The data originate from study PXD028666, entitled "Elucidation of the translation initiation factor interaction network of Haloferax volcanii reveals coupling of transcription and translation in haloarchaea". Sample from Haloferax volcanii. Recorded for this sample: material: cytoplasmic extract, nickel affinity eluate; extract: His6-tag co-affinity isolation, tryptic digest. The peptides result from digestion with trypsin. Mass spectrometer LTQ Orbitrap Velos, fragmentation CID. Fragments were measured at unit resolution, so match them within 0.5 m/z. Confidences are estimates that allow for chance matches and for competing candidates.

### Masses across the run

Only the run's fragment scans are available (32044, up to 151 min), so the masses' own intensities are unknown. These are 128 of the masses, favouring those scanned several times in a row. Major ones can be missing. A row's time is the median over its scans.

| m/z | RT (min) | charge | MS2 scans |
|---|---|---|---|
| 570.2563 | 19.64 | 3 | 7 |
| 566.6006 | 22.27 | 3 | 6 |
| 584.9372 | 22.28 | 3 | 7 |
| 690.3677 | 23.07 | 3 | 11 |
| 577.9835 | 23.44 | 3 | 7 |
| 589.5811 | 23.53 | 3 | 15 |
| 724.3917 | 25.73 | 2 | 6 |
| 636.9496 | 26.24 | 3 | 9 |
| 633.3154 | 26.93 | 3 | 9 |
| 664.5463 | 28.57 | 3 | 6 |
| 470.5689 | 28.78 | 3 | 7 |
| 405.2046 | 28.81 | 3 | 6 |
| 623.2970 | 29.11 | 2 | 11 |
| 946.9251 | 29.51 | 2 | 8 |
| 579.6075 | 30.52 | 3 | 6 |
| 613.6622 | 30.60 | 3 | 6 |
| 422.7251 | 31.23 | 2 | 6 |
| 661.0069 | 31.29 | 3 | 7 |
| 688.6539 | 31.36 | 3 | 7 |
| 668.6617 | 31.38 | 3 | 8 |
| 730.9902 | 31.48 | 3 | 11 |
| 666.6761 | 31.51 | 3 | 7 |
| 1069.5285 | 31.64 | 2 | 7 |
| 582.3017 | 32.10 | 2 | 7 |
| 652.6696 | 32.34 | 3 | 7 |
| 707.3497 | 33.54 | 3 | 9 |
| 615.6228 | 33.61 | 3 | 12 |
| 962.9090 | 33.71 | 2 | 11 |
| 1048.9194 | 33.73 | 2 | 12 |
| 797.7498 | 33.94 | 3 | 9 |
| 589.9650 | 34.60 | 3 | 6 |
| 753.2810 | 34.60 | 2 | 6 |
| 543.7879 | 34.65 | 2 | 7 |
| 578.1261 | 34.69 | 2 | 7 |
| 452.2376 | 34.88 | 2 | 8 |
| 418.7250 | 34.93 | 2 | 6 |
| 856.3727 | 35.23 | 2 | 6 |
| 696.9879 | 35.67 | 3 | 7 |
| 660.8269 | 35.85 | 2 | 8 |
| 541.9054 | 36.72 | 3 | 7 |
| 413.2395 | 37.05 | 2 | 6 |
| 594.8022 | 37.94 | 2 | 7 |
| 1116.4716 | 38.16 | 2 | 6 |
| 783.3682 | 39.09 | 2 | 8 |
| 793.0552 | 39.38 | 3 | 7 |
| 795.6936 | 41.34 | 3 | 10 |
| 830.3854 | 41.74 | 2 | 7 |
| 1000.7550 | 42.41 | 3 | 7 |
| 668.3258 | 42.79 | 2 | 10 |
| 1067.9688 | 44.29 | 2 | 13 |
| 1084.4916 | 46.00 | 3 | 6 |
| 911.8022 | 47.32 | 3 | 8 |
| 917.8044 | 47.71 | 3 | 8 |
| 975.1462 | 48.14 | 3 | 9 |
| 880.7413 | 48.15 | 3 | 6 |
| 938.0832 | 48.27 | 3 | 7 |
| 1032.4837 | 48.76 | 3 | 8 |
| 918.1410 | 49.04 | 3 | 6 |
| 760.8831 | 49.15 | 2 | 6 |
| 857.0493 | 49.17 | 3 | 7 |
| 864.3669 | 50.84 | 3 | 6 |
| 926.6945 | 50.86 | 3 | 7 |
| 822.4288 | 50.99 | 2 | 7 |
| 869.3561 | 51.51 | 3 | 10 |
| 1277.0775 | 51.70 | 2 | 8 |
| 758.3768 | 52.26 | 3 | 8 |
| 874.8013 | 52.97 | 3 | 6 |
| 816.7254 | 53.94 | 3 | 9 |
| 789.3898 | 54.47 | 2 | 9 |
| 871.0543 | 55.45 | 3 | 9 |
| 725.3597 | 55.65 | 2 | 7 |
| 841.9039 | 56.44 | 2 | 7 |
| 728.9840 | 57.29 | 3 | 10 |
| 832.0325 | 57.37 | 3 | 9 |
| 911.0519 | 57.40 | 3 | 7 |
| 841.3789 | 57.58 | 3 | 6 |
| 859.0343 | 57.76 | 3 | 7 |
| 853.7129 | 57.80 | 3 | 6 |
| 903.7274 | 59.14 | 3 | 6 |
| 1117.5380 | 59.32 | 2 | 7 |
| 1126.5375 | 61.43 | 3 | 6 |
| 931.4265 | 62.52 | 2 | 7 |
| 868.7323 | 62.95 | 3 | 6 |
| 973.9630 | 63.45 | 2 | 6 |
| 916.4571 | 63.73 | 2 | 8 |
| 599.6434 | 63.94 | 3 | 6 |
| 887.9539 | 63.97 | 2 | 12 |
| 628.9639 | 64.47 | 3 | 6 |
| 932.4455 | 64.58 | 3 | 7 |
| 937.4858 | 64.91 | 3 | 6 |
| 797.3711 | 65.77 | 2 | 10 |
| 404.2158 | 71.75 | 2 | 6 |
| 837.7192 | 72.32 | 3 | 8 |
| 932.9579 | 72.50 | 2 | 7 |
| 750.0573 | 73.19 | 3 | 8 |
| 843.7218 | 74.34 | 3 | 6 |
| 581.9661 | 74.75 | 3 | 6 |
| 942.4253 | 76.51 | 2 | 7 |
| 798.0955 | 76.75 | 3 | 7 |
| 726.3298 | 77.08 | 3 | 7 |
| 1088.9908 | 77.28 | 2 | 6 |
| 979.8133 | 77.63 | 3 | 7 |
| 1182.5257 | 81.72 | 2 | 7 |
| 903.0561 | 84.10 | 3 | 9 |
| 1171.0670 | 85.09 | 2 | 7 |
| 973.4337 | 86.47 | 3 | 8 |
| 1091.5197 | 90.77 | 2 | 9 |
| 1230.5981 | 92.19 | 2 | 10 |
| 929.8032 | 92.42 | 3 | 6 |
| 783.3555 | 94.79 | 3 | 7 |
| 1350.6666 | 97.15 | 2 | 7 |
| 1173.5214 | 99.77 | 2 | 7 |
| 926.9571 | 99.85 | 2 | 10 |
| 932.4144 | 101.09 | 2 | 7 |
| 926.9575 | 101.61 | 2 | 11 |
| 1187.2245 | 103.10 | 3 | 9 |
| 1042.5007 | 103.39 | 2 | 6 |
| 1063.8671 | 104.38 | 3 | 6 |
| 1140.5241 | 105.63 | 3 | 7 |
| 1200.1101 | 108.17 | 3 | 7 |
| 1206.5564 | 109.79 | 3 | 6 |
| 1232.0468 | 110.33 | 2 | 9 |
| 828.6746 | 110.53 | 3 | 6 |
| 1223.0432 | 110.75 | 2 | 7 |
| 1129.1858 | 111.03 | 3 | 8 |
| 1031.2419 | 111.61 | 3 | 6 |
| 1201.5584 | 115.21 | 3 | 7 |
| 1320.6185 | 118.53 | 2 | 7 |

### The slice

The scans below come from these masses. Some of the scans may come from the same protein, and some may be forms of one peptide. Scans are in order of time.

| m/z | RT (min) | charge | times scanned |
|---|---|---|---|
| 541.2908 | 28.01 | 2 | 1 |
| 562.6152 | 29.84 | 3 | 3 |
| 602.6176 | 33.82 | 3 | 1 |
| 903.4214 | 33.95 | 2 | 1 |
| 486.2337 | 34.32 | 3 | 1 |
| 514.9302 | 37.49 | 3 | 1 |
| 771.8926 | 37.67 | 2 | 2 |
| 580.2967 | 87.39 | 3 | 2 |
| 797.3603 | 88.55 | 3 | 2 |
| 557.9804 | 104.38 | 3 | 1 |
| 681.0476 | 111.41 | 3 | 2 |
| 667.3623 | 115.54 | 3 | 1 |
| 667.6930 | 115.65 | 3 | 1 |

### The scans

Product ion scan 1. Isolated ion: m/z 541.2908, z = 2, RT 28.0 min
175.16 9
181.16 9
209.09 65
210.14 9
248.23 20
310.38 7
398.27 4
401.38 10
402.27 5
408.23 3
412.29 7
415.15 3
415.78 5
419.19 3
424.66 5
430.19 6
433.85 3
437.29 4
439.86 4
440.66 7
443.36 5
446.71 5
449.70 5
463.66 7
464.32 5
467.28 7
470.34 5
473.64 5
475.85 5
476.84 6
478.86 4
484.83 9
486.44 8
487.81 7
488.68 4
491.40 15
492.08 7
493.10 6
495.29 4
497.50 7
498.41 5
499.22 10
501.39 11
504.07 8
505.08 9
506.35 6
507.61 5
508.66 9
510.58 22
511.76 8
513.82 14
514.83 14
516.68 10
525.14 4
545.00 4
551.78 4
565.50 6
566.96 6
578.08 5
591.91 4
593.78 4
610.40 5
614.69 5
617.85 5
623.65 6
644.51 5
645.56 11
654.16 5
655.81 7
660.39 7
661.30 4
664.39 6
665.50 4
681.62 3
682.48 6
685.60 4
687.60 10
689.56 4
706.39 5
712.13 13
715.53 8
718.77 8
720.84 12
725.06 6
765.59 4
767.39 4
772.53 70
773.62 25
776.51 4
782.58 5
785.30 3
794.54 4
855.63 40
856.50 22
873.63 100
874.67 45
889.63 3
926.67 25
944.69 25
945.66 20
Proposed sequence: HATGANEILR
ID confidence: almost certain
From: DUF91 domain-containing protein (FQA18_05900, A0A6C0UT64)
Assigned peaks: 175.16 is y1 | 181.16 is a2 | 209.09 is b2 | 310.38 is b3 | 401.38 is y3 | 644.51 is y5 | 664.39 is b7-NH3 | 715.53 is y6 | 772.53 is y7 | 773.62 is y7 isotope | 776.51 is b8-H2O | 794.54 is b8 | 873.63 is y8 | 874.67 is y8 isotope | 889.63 is b9-H2O | 926.67 is y9-H2O | 944.69 is y9

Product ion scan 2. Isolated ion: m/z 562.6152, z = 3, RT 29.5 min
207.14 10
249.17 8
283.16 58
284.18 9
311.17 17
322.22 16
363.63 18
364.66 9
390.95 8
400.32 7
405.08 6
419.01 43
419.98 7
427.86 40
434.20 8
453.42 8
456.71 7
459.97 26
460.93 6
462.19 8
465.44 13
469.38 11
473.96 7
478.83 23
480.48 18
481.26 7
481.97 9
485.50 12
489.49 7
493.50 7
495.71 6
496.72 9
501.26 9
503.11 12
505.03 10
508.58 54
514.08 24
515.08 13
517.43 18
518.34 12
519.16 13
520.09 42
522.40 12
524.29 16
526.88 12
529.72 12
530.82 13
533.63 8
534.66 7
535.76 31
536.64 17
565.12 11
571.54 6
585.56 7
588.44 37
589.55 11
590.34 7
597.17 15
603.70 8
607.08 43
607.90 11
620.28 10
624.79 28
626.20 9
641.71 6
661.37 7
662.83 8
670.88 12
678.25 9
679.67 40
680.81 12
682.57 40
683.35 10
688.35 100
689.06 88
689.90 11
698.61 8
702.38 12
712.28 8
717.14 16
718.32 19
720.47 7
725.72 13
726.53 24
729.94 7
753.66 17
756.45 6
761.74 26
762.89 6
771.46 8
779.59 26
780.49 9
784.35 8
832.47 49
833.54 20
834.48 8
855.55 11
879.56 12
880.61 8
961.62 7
Proposed sequence: YFYKDDEHAIRTK
ID confidence: almost certain
From: DUF91 domain-containing protein (FQA18_05900, A0A6C0UT64)
Assigned peaks: 283.16 is a2 | 311.17 is b2 | 363.63 is y6++ | 427.86 is y7++ | 485.50 is y8++ | 508.58 is y12+++ | 517.43 is y4 | 588.44 is y5 | 589.55 is y5 isotope | 607.08 is y10++ | 688.35 is y11++ | 832.47 is b6 | 833.54 is b6 isotope | 961.62 is b7

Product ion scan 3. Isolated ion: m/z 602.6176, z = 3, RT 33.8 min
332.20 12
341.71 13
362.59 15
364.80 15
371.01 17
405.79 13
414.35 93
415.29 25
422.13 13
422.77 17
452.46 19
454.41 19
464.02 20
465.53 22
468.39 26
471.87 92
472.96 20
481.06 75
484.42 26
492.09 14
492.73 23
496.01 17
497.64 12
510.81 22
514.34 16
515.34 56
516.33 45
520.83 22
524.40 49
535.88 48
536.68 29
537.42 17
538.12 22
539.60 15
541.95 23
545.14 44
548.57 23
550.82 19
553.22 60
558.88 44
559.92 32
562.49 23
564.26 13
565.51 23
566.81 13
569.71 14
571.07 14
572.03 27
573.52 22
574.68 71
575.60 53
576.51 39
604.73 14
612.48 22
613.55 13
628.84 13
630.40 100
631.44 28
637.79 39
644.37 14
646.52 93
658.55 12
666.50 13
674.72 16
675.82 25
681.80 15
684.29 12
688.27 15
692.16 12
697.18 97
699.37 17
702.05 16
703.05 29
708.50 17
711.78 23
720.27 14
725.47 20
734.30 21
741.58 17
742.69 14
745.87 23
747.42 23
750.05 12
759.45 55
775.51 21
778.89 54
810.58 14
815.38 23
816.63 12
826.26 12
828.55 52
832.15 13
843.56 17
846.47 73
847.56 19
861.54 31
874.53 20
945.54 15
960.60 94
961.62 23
Proposed sequence: AGDRPNYSVSEDTPAAR
ID confidence: highly likely
From: Sensor box protein (HVO_B0202, D4GPK3)
Assigned peaks: 414.35 is y4 | 415.29 is y4 isotope | 481.06 is b9++ | 515.34 is y5 | 524.40 is b10++ | 630.40 is y6 | 631.44 is y6 isotope | 646.52 is b12++ | 697.18 is b13++ | 759.45 is y7 | 816.63 is b16++ | 846.47 is y8 | 847.56 is y8 isotope | 861.54 is b8 | 945.54 is y9 | 960.60 is b9 | 961.62 is b9 isotope

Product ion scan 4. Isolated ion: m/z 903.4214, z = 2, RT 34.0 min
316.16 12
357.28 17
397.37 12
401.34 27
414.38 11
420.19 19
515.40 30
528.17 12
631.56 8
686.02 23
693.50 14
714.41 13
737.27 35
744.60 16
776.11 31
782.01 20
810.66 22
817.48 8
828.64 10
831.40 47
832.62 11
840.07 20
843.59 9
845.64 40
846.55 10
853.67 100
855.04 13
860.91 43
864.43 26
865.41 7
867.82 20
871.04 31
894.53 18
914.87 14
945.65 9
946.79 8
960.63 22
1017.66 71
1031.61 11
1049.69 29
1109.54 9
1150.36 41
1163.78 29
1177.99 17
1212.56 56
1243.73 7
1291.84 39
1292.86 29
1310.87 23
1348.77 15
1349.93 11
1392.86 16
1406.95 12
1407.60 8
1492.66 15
Same neutral mass as scan 3, at another charge and at about the same time. Recurring here: scan 3's b9, y4, y5 and y9.
Proposed sequence: AGDRPNYSVSEDTPAAR
ID confidence: more likely than not
From: Sensor box protein (HVO_B0202, D4GPK3), if the peptide is right
Assigned peaks: 397.37 is y4-NH3 | 414.38 is y4 | 515.40 is y5 | 782.01 is y14++ | 843.59 is b8-H2O | 894.53 is prec-H2O++ | 945.65 is y9 | 960.63 is b9 | 1291.84 is b12 | 1292.86 is b12 isotope | 1392.86 is b13 | 1406.95 is y13

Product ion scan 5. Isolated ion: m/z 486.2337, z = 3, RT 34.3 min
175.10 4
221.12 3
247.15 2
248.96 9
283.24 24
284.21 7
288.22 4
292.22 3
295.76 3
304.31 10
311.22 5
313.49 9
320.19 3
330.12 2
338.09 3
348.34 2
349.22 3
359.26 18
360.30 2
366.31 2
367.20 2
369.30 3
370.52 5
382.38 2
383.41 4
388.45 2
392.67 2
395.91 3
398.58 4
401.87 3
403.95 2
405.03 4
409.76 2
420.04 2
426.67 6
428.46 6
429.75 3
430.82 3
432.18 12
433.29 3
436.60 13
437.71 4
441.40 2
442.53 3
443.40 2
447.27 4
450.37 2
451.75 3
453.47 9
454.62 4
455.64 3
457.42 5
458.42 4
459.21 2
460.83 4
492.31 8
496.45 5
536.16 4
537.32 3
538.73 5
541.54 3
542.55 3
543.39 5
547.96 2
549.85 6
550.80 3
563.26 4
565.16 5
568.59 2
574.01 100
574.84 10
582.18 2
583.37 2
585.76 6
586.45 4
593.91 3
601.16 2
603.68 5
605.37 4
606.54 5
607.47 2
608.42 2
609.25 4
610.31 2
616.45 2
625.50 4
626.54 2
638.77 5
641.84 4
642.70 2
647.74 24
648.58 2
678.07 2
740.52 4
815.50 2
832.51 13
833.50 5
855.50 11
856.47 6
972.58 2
Against scan 2, the neutral mass is about 229.14 Da lighter. The peaks in common include scan 2's b2 and b6. Shifted by that mass, divided by the ion's charge: scan 2's y4 to 288.22 (y2 here), y6++ to 248.96 (y4++ here), y7++ to 313.49 (y5++ here), y10++ to 492.31 (y8++ here), y11++ to 574.01 (y9++ here).
Proposed sequence: YFYKDDEHAIR
ID confidence: almost certain
From: DUF91 domain-containing protein (FQA18_05900, A0A6C0UT64)
Assigned peaks: 175.10 is y1 | 248.96 is y4++ | 283.24 is a2 | 288.22 is y2 | 304.31 is y5-H2O++ | 311.22 is b2 | 313.49 is y5++ | 359.26 is y3 or b5++ | 432.18 is y10+++ | 492.31 is y8++ | 496.45 is y4 | 574.01 is y9++ | 625.50 is y5 | 647.74 is y10++ | 740.52 is y6 | 832.51 is b6 | 833.50 is b6 isotope | 855.50 is y7 | 856.47 is y7 isotope

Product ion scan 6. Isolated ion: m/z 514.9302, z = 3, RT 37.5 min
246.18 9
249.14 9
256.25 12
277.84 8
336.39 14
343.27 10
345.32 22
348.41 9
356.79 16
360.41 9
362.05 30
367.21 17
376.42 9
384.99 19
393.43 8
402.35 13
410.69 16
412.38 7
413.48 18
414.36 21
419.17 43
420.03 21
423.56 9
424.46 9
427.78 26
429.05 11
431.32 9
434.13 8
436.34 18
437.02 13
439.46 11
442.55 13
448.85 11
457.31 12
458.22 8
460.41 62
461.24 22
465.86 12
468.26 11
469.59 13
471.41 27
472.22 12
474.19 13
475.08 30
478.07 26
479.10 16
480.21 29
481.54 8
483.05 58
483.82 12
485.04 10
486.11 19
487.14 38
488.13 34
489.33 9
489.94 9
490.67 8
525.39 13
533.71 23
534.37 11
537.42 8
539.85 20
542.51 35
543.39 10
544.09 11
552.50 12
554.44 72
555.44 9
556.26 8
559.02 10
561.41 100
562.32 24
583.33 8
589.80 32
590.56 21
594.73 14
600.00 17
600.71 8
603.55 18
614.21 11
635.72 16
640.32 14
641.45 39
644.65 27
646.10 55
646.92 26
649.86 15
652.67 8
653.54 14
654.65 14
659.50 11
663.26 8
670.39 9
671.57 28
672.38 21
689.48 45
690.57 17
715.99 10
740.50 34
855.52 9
Proposed sequence: VRSPNWNQTDVAR
ID confidence: almost certain
From: Sensor box protein (HVO_B0202, D4GPK3)
Assigned peaks: 246.18 is y2 | 256.25 is b2 | 343.27 is b3 | 345.32 is y3 | 402.35 is y7++ | 412.38 is a4 | 427.78 is b7++ | 460.41 is y4 | 461.24 is y4 isotope | 537.42 is b5-NH3 | 542.51 is b9++ | 552.50 is y9++ | 554.44 is b5 | 555.44 is b5 isotope | 561.41 is y5 | 562.32 is y5 isotope | 600.00 is b10++ | 600.71 is y10++ | 644.65 is y11++ | 689.48 is y6 | 690.57 is y6 isotope | 740.50 is b6

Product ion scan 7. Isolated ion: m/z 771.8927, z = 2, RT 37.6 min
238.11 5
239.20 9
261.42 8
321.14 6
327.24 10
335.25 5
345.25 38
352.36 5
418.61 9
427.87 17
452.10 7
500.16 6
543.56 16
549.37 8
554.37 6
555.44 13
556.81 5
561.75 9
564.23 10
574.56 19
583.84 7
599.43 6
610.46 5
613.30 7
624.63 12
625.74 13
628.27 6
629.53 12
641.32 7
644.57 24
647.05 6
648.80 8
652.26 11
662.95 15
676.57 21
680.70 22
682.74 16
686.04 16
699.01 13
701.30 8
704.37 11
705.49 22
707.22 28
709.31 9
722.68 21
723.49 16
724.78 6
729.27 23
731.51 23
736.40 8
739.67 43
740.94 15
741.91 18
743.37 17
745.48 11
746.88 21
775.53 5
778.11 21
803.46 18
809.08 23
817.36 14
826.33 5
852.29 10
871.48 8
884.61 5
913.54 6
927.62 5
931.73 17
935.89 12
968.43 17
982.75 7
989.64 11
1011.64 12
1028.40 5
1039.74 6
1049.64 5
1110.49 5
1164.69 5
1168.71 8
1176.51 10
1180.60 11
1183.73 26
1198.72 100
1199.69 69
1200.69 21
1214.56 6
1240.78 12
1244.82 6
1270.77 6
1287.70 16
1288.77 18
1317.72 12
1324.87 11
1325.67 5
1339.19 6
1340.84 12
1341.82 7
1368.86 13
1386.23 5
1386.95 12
The same neutral mass as scan 6, at another charge and at about the same time. Recurring here: that scan's b5, y3 and y11++.
Proposed sequence: VRSPNWNQTDVAR
ID confidence: almost certain
From: Sensor box protein (HVO_B0202, D4GPK3)
Assigned peaks: 238.11 is b2-H2O | 239.20 is b2-NH3 | 327.24 is y3-H2O | 345.25 is y3 | 554.37 is b5 | 644.57 is y11++ | 803.46 is y7 | 982.75 is b8 | 989.64 is y8 | 1180.60 is b10-H2O | 1198.72 is b10 | 1199.69 is b10 isotope | 1270.77 is y11-NH3 | 1287.70 is y11 | 1368.86 is b12

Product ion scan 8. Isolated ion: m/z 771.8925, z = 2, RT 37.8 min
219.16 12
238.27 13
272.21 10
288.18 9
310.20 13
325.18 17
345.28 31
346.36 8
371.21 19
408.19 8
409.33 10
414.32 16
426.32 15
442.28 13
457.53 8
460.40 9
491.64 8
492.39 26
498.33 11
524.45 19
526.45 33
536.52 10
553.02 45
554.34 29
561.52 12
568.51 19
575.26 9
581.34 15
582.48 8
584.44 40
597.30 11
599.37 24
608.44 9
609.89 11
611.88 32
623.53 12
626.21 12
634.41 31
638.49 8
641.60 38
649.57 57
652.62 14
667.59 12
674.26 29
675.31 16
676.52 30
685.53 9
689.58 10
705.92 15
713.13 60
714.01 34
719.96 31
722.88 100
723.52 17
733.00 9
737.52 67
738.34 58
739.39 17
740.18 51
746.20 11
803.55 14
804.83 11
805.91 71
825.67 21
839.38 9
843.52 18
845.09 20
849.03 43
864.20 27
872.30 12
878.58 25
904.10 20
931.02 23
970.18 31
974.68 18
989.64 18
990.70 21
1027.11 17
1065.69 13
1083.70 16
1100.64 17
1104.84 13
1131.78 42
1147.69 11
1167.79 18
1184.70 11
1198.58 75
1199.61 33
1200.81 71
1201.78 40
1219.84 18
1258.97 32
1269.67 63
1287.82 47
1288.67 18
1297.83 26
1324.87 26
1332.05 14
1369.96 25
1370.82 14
Same precursor as scan 7 and at about the same time. Shared peaks include scan 7's b5, b10, y3, y7, y8 and y11.
Proposed sequence: VRSPNWNQTDVAR
ID confidence: almost certain
From: Sensor box protein (HVO_B0202, D4GPK3)
Assigned peaks: 238.27 is b2-H2O | 325.18 is b3-H2O | 345.28 is y3 | 442.28 is y4-H2O | 460.40 is y4 | 554.34 is b5 | 561.52 is y5 | 649.57 is b11++ | 689.58 is y6 | 803.55 is y7 | 989.64 is y8 | 1083.70 is b9 | 1198.58 is b10 | 1199.61 is b10 isotope | 1200.81 is y10 | 1201.78 is y10 isotope | 1287.82 is y11 | 1288.67 is y11 isotope | 1297.83 is b11

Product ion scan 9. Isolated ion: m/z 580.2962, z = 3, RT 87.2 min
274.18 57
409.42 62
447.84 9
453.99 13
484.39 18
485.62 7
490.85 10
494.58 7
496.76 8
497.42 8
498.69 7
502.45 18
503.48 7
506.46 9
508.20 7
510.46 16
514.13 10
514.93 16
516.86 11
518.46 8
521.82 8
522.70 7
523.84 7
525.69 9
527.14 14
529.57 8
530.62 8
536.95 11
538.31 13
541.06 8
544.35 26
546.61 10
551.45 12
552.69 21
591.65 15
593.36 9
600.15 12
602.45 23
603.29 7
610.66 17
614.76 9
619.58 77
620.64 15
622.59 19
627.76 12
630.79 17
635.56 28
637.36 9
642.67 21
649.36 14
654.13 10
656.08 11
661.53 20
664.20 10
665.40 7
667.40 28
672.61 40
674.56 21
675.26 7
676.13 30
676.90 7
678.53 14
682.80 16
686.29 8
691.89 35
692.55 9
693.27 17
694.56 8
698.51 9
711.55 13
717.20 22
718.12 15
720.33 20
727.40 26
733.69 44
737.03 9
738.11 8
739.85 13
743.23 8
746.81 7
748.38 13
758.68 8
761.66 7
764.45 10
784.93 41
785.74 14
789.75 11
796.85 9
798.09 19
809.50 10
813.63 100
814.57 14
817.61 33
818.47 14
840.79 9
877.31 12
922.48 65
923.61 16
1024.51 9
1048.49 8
Proposed sequence: LGDAIEHGEPFAIDVR
ID confidence: almost certain
From: Sensor box protein (HVO_B0202, D4GPK3)
Assigned peaks: 274.18 is y2 | 409.42 is y7++ | 502.45 is y4 or y9++ | 510.46 is b10++ | 619.58 is b12++ | 635.56 is y11++ | 676.13 is b13++ | 691.89 is y12++ | 720.33 is y6 | 727.40 is y13++ | 733.69 is b14++ | 784.93 is y14++ | 813.63 is y15++ | 817.61 is y7 | 818.47 is y7 isotope | 922.48 is b9 | 923.61 is b9 isotope

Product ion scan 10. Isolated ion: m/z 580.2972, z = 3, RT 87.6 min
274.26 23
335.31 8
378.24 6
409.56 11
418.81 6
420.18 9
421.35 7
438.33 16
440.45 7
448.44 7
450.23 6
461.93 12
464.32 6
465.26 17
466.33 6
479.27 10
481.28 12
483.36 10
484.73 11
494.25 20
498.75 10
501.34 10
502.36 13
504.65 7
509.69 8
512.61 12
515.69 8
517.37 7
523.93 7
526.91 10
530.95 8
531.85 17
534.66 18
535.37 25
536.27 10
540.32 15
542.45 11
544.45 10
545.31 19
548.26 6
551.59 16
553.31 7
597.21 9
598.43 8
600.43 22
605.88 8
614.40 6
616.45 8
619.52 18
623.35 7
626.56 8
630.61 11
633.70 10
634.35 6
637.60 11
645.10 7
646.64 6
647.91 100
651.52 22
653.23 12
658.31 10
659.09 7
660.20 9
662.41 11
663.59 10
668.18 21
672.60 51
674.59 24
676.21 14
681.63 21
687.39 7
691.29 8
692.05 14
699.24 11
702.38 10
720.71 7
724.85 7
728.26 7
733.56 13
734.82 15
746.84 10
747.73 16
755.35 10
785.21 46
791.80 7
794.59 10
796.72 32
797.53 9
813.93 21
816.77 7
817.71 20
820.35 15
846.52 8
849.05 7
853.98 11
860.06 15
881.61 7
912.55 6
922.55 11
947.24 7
The same precursor as scan 9 and at about the same time. Recurring here: scan 9's b9, b12++, b14++, y2, y12++ and y14++.
Proposed sequence: LGDAIEHGEPFAIDVR
ID confidence: highly likely
From: Sensor box protein (HVO_B0202, D4GPK3)
Assigned peaks: 274.26 is y2 | 461.93 is b9++ or y12+++ | 502.36 is y4 or y9++ | 619.52 is b12++ | 692.05 is y12++ | 733.56 is b14++ | 785.21 is y14++ | 922.55 is b9

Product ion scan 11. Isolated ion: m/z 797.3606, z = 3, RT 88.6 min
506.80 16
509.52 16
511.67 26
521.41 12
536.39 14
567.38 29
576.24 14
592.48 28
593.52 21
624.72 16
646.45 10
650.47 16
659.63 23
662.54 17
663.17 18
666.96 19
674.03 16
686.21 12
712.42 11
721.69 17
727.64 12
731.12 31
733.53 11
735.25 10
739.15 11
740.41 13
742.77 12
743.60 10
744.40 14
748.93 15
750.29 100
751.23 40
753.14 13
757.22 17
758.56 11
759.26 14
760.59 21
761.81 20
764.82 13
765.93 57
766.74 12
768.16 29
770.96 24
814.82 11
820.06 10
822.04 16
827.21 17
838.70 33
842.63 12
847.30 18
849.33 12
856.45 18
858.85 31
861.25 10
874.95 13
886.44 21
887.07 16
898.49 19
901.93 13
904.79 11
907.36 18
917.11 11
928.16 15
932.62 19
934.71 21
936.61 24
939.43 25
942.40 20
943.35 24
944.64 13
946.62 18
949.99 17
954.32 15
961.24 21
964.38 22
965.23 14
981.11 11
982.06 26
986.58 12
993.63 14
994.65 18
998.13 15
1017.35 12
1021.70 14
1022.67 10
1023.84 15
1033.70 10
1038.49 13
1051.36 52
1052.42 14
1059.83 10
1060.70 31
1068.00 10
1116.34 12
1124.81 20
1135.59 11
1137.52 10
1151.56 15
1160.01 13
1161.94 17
Proposed sequence: AAFDDVEIHLEEPYDHYGNR
ID confidence: highly likely
From: DUF91 domain-containing protein (FQA18_05900, A0A6C0UT64)
Assigned peaks: 646.45 is y5 | 750.29 is y18+++ | 822.04 is y13++ | 886.44 is y14++ | 993.63 is y16++ | 1051.36 is y17++ or b18++ | 1160.01 is y19++

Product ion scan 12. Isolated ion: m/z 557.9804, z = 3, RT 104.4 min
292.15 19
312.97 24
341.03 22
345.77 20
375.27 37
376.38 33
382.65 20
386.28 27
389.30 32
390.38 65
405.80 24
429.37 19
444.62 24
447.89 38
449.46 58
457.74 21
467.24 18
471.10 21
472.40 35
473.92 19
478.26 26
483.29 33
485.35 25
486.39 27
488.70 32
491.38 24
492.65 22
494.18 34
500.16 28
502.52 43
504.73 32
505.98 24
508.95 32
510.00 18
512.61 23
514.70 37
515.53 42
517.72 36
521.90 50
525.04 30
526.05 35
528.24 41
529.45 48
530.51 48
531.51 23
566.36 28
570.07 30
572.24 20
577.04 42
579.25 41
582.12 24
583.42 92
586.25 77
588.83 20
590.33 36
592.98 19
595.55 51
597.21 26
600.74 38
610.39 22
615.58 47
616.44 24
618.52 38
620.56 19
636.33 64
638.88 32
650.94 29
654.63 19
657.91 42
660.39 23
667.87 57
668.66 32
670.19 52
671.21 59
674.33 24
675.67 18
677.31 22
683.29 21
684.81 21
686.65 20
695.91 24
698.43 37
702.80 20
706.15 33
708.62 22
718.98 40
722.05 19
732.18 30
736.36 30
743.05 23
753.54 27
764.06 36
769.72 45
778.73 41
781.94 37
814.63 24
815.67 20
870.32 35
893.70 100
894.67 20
Proposed sequence: VRTPEPVDYLIELK
ID confidence: almost certain
From: DUF91 domain-containing protein (FQA18_05900, A0A6C0UT64)
Assigned peaks: 341.03 is b6++ | 389.30 is y3 | 390.38 is b7++ | 502.52 is y4 | 529.45 is b9++ | 583.42 is b5 | 586.25 is b10++ | 615.58 is y5 | 616.44 is y5 isotope | 778.73 is y6 | 893.70 is y7

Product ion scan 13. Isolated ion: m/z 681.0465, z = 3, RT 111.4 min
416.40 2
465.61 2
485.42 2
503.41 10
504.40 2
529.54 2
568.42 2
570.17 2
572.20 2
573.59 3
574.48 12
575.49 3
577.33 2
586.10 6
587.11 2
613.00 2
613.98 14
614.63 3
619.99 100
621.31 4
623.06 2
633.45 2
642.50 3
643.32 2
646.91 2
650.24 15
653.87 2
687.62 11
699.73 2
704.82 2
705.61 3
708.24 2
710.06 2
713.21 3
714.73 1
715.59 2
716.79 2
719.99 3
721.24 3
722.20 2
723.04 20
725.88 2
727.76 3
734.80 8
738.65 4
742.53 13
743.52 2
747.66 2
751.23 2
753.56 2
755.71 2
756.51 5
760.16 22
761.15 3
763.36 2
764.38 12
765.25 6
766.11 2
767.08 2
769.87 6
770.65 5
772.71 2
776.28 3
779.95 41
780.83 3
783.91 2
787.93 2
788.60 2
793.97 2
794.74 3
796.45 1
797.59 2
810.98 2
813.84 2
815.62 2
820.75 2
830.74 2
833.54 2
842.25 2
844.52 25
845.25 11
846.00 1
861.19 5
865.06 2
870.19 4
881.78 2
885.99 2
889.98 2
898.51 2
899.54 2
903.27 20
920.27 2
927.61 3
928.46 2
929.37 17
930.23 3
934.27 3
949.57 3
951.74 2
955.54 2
Proposed sequence: AIPTASKTEVDQLLASLQR
ID confidence: almost certain
From: Sensor box protein (HVO_B0202, D4GPK3)
Assigned peaks: 416.40 is y3 | 503.41 is y4 | 504.40 is y4 isotope | 574.48 is y5 | 575.49 is y5 isotope | 619.99 is y17+++ | 687.62 is y6 | 929.37 is y17++

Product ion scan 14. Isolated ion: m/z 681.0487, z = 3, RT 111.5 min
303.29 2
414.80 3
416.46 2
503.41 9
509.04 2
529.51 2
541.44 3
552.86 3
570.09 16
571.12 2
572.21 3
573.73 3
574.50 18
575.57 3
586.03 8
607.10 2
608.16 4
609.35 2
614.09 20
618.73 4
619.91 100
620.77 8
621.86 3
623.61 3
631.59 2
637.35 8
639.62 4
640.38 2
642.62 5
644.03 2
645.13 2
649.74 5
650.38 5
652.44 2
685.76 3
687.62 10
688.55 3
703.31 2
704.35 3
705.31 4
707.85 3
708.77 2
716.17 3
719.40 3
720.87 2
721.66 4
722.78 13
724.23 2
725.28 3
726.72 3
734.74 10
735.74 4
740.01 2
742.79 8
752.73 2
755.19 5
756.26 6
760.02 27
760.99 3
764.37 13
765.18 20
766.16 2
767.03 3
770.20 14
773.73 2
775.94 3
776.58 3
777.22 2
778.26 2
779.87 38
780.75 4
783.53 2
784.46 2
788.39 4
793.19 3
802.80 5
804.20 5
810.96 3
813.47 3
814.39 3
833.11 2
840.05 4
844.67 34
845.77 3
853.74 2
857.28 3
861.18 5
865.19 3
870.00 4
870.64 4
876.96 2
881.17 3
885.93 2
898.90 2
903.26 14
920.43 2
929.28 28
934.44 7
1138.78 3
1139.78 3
Same precursor as scan 13 and at about the same time. The peaks in common include that scan's y3, y4, y5, y6, y17++ and y17+++.
Proposed sequence: AIPTASKTEVDQLLASLQR
ID confidence: highly likely
From: Sensor box protein (HVO_B0202, D4GPK3)
Assigned peaks: 303.29 is y2 | 416.46 is y3 | 503.41 is y4 | 541.44 is b6 | 574.50 is y5 | 575.57 is y5 isotope | 619.91 is y17+++ | 687.62 is y6 | 688.55 is y6 isotope | 734.74 is b14++ | 770.20 is b15++ | 929.28 is y17++

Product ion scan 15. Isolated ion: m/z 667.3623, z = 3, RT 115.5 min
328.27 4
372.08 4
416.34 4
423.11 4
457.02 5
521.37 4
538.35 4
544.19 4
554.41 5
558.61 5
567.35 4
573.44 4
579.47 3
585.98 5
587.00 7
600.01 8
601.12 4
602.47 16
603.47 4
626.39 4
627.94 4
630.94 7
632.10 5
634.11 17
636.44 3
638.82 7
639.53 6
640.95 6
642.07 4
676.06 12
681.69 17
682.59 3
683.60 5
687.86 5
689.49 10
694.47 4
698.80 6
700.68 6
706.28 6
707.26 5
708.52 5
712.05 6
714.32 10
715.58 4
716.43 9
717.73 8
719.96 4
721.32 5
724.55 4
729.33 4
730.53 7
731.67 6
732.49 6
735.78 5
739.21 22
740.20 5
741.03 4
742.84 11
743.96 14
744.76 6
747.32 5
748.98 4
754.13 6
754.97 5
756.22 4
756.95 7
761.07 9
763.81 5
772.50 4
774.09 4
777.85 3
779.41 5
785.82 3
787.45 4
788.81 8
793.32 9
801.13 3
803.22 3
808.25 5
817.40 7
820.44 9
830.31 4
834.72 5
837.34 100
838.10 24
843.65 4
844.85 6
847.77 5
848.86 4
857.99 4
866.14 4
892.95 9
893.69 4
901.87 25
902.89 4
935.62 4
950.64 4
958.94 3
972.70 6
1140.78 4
Proposed sequence: TPEPVDYLIELKADAAVR
ID confidence: almost certain
From: DUF91 domain-containing protein (FQA18_05900, A0A6C0UT64)
Assigned peaks: 416.34 is y4 | 600.01 is y11++ | 602.47 is y6 | 603.47 is y6 isotope | 634.11 is y17+++ | 681.69 is y12++ | 739.21 is y13++ | 788.81 is y14++ | 793.32 is b14++ | 837.34 is y15++ | 843.65 is y8 | 901.87 is y16++ | 972.70 is y9

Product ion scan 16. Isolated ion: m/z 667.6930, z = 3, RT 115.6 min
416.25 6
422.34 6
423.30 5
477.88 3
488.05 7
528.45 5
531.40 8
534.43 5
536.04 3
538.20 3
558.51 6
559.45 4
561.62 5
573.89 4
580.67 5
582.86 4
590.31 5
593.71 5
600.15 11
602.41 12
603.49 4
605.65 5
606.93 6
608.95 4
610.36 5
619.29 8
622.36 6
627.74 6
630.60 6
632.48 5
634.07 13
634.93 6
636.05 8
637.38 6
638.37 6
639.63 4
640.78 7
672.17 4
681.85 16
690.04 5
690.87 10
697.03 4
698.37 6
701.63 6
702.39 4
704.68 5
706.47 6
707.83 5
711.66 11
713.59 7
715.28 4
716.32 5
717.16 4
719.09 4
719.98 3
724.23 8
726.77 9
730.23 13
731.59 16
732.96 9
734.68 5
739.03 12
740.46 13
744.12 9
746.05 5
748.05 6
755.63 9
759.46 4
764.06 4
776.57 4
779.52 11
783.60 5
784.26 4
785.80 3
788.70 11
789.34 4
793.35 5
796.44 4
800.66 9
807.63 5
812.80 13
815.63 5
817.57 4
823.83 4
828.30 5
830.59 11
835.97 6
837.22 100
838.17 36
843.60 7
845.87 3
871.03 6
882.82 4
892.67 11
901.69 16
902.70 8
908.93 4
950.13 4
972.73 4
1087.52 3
Proposed sequence: TPEPVDYLIELKADAAVR via the M+1 peak
ID confidence: almost certain
From: DUF91 domain-containing protein (FQA18_05900, A0A6C0UT64)
Assigned peaks: 416.25 is y4 | 600.15 is y11++ | 602.41 is y6 | 603.49 is y6 isotope | 634.07 is y17+++ | 636.05 is b11++ | 681.85 is y12++ | 690.87 is b12-H2O++ | 730.23 is y7 or y13-H2O++ | 739.03 is y13++ | 779.52 is y14-H2O++ | 788.70 is y14++ | 837.22 is y15++ | 843.60 is y8 | 892.67 is y16-H2O++ | 901.69 is y16++

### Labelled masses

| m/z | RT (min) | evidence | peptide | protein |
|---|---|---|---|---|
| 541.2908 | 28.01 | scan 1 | HATGANEILR | DUF91 domain-containing protein (A0A6C0UT64) |
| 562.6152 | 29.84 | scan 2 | YFYKDDEHAIRTK | DUF91 domain-containing protein (A0A6C0UT64) |
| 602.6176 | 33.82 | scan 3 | AGDRPNYSVSEDTPAAR | Sensor box protein (D4GPK3) |
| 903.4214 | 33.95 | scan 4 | AGDRPNYSVSEDTPAAR (uncertain) | Sensor box protein (D4GPK3), if the peptide is right |
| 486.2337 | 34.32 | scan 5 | YFYKDDEHAIR | DUF91 domain-containing protein (A0A6C0UT64) |
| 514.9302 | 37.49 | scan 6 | VRSPNWNQTDVAR | Sensor box protein (D4GPK3) |
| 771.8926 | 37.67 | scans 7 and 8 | VRSPNWNQTDVAR | Sensor box protein (D4GPK3) |
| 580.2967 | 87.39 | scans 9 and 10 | LGDAIEHGEPFAIDVR | Sensor box protein (D4GPK3) |
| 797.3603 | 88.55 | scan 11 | AAFDDVEIHLEEPYDHYGNR | DUF91 domain-containing protein (A0A6C0UT64) |
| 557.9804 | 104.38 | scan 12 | VRTPEPVDYLIELK | DUF91 domain-containing protein (A0A6C0UT64) |
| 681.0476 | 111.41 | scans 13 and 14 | AIPTASKTEVDQLLASLQR | Sensor box protein (D4GPK3) |
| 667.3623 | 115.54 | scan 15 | TPEPVDYLIELKADAAVR | DUF91 domain-containing protein (A0A6C0UT64) |
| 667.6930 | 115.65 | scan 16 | TPEPVDYLIELKADAAVR via the M+1 peak | DUF91 domain-containing protein (A0A6C0UT64) |

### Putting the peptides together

- Scans 1, 2, 5, 11, 12, 15 and 16: 6 peptides of DUF91 domain-containing protein (FQA18_05900, A0A6C0UT64). These scans cover residues 16-35, 44-73 and 81-93 of its 190 residues.
- Scans 3, 6, 7, 8, 9, 10, 13 and 14: 4 peptides of Sensor box protein (HVO_B0202, D4GPK3). These scans cover residues 2-33, 88-103 and 208-224 of its 304 residues. Scan 4 may belong here too.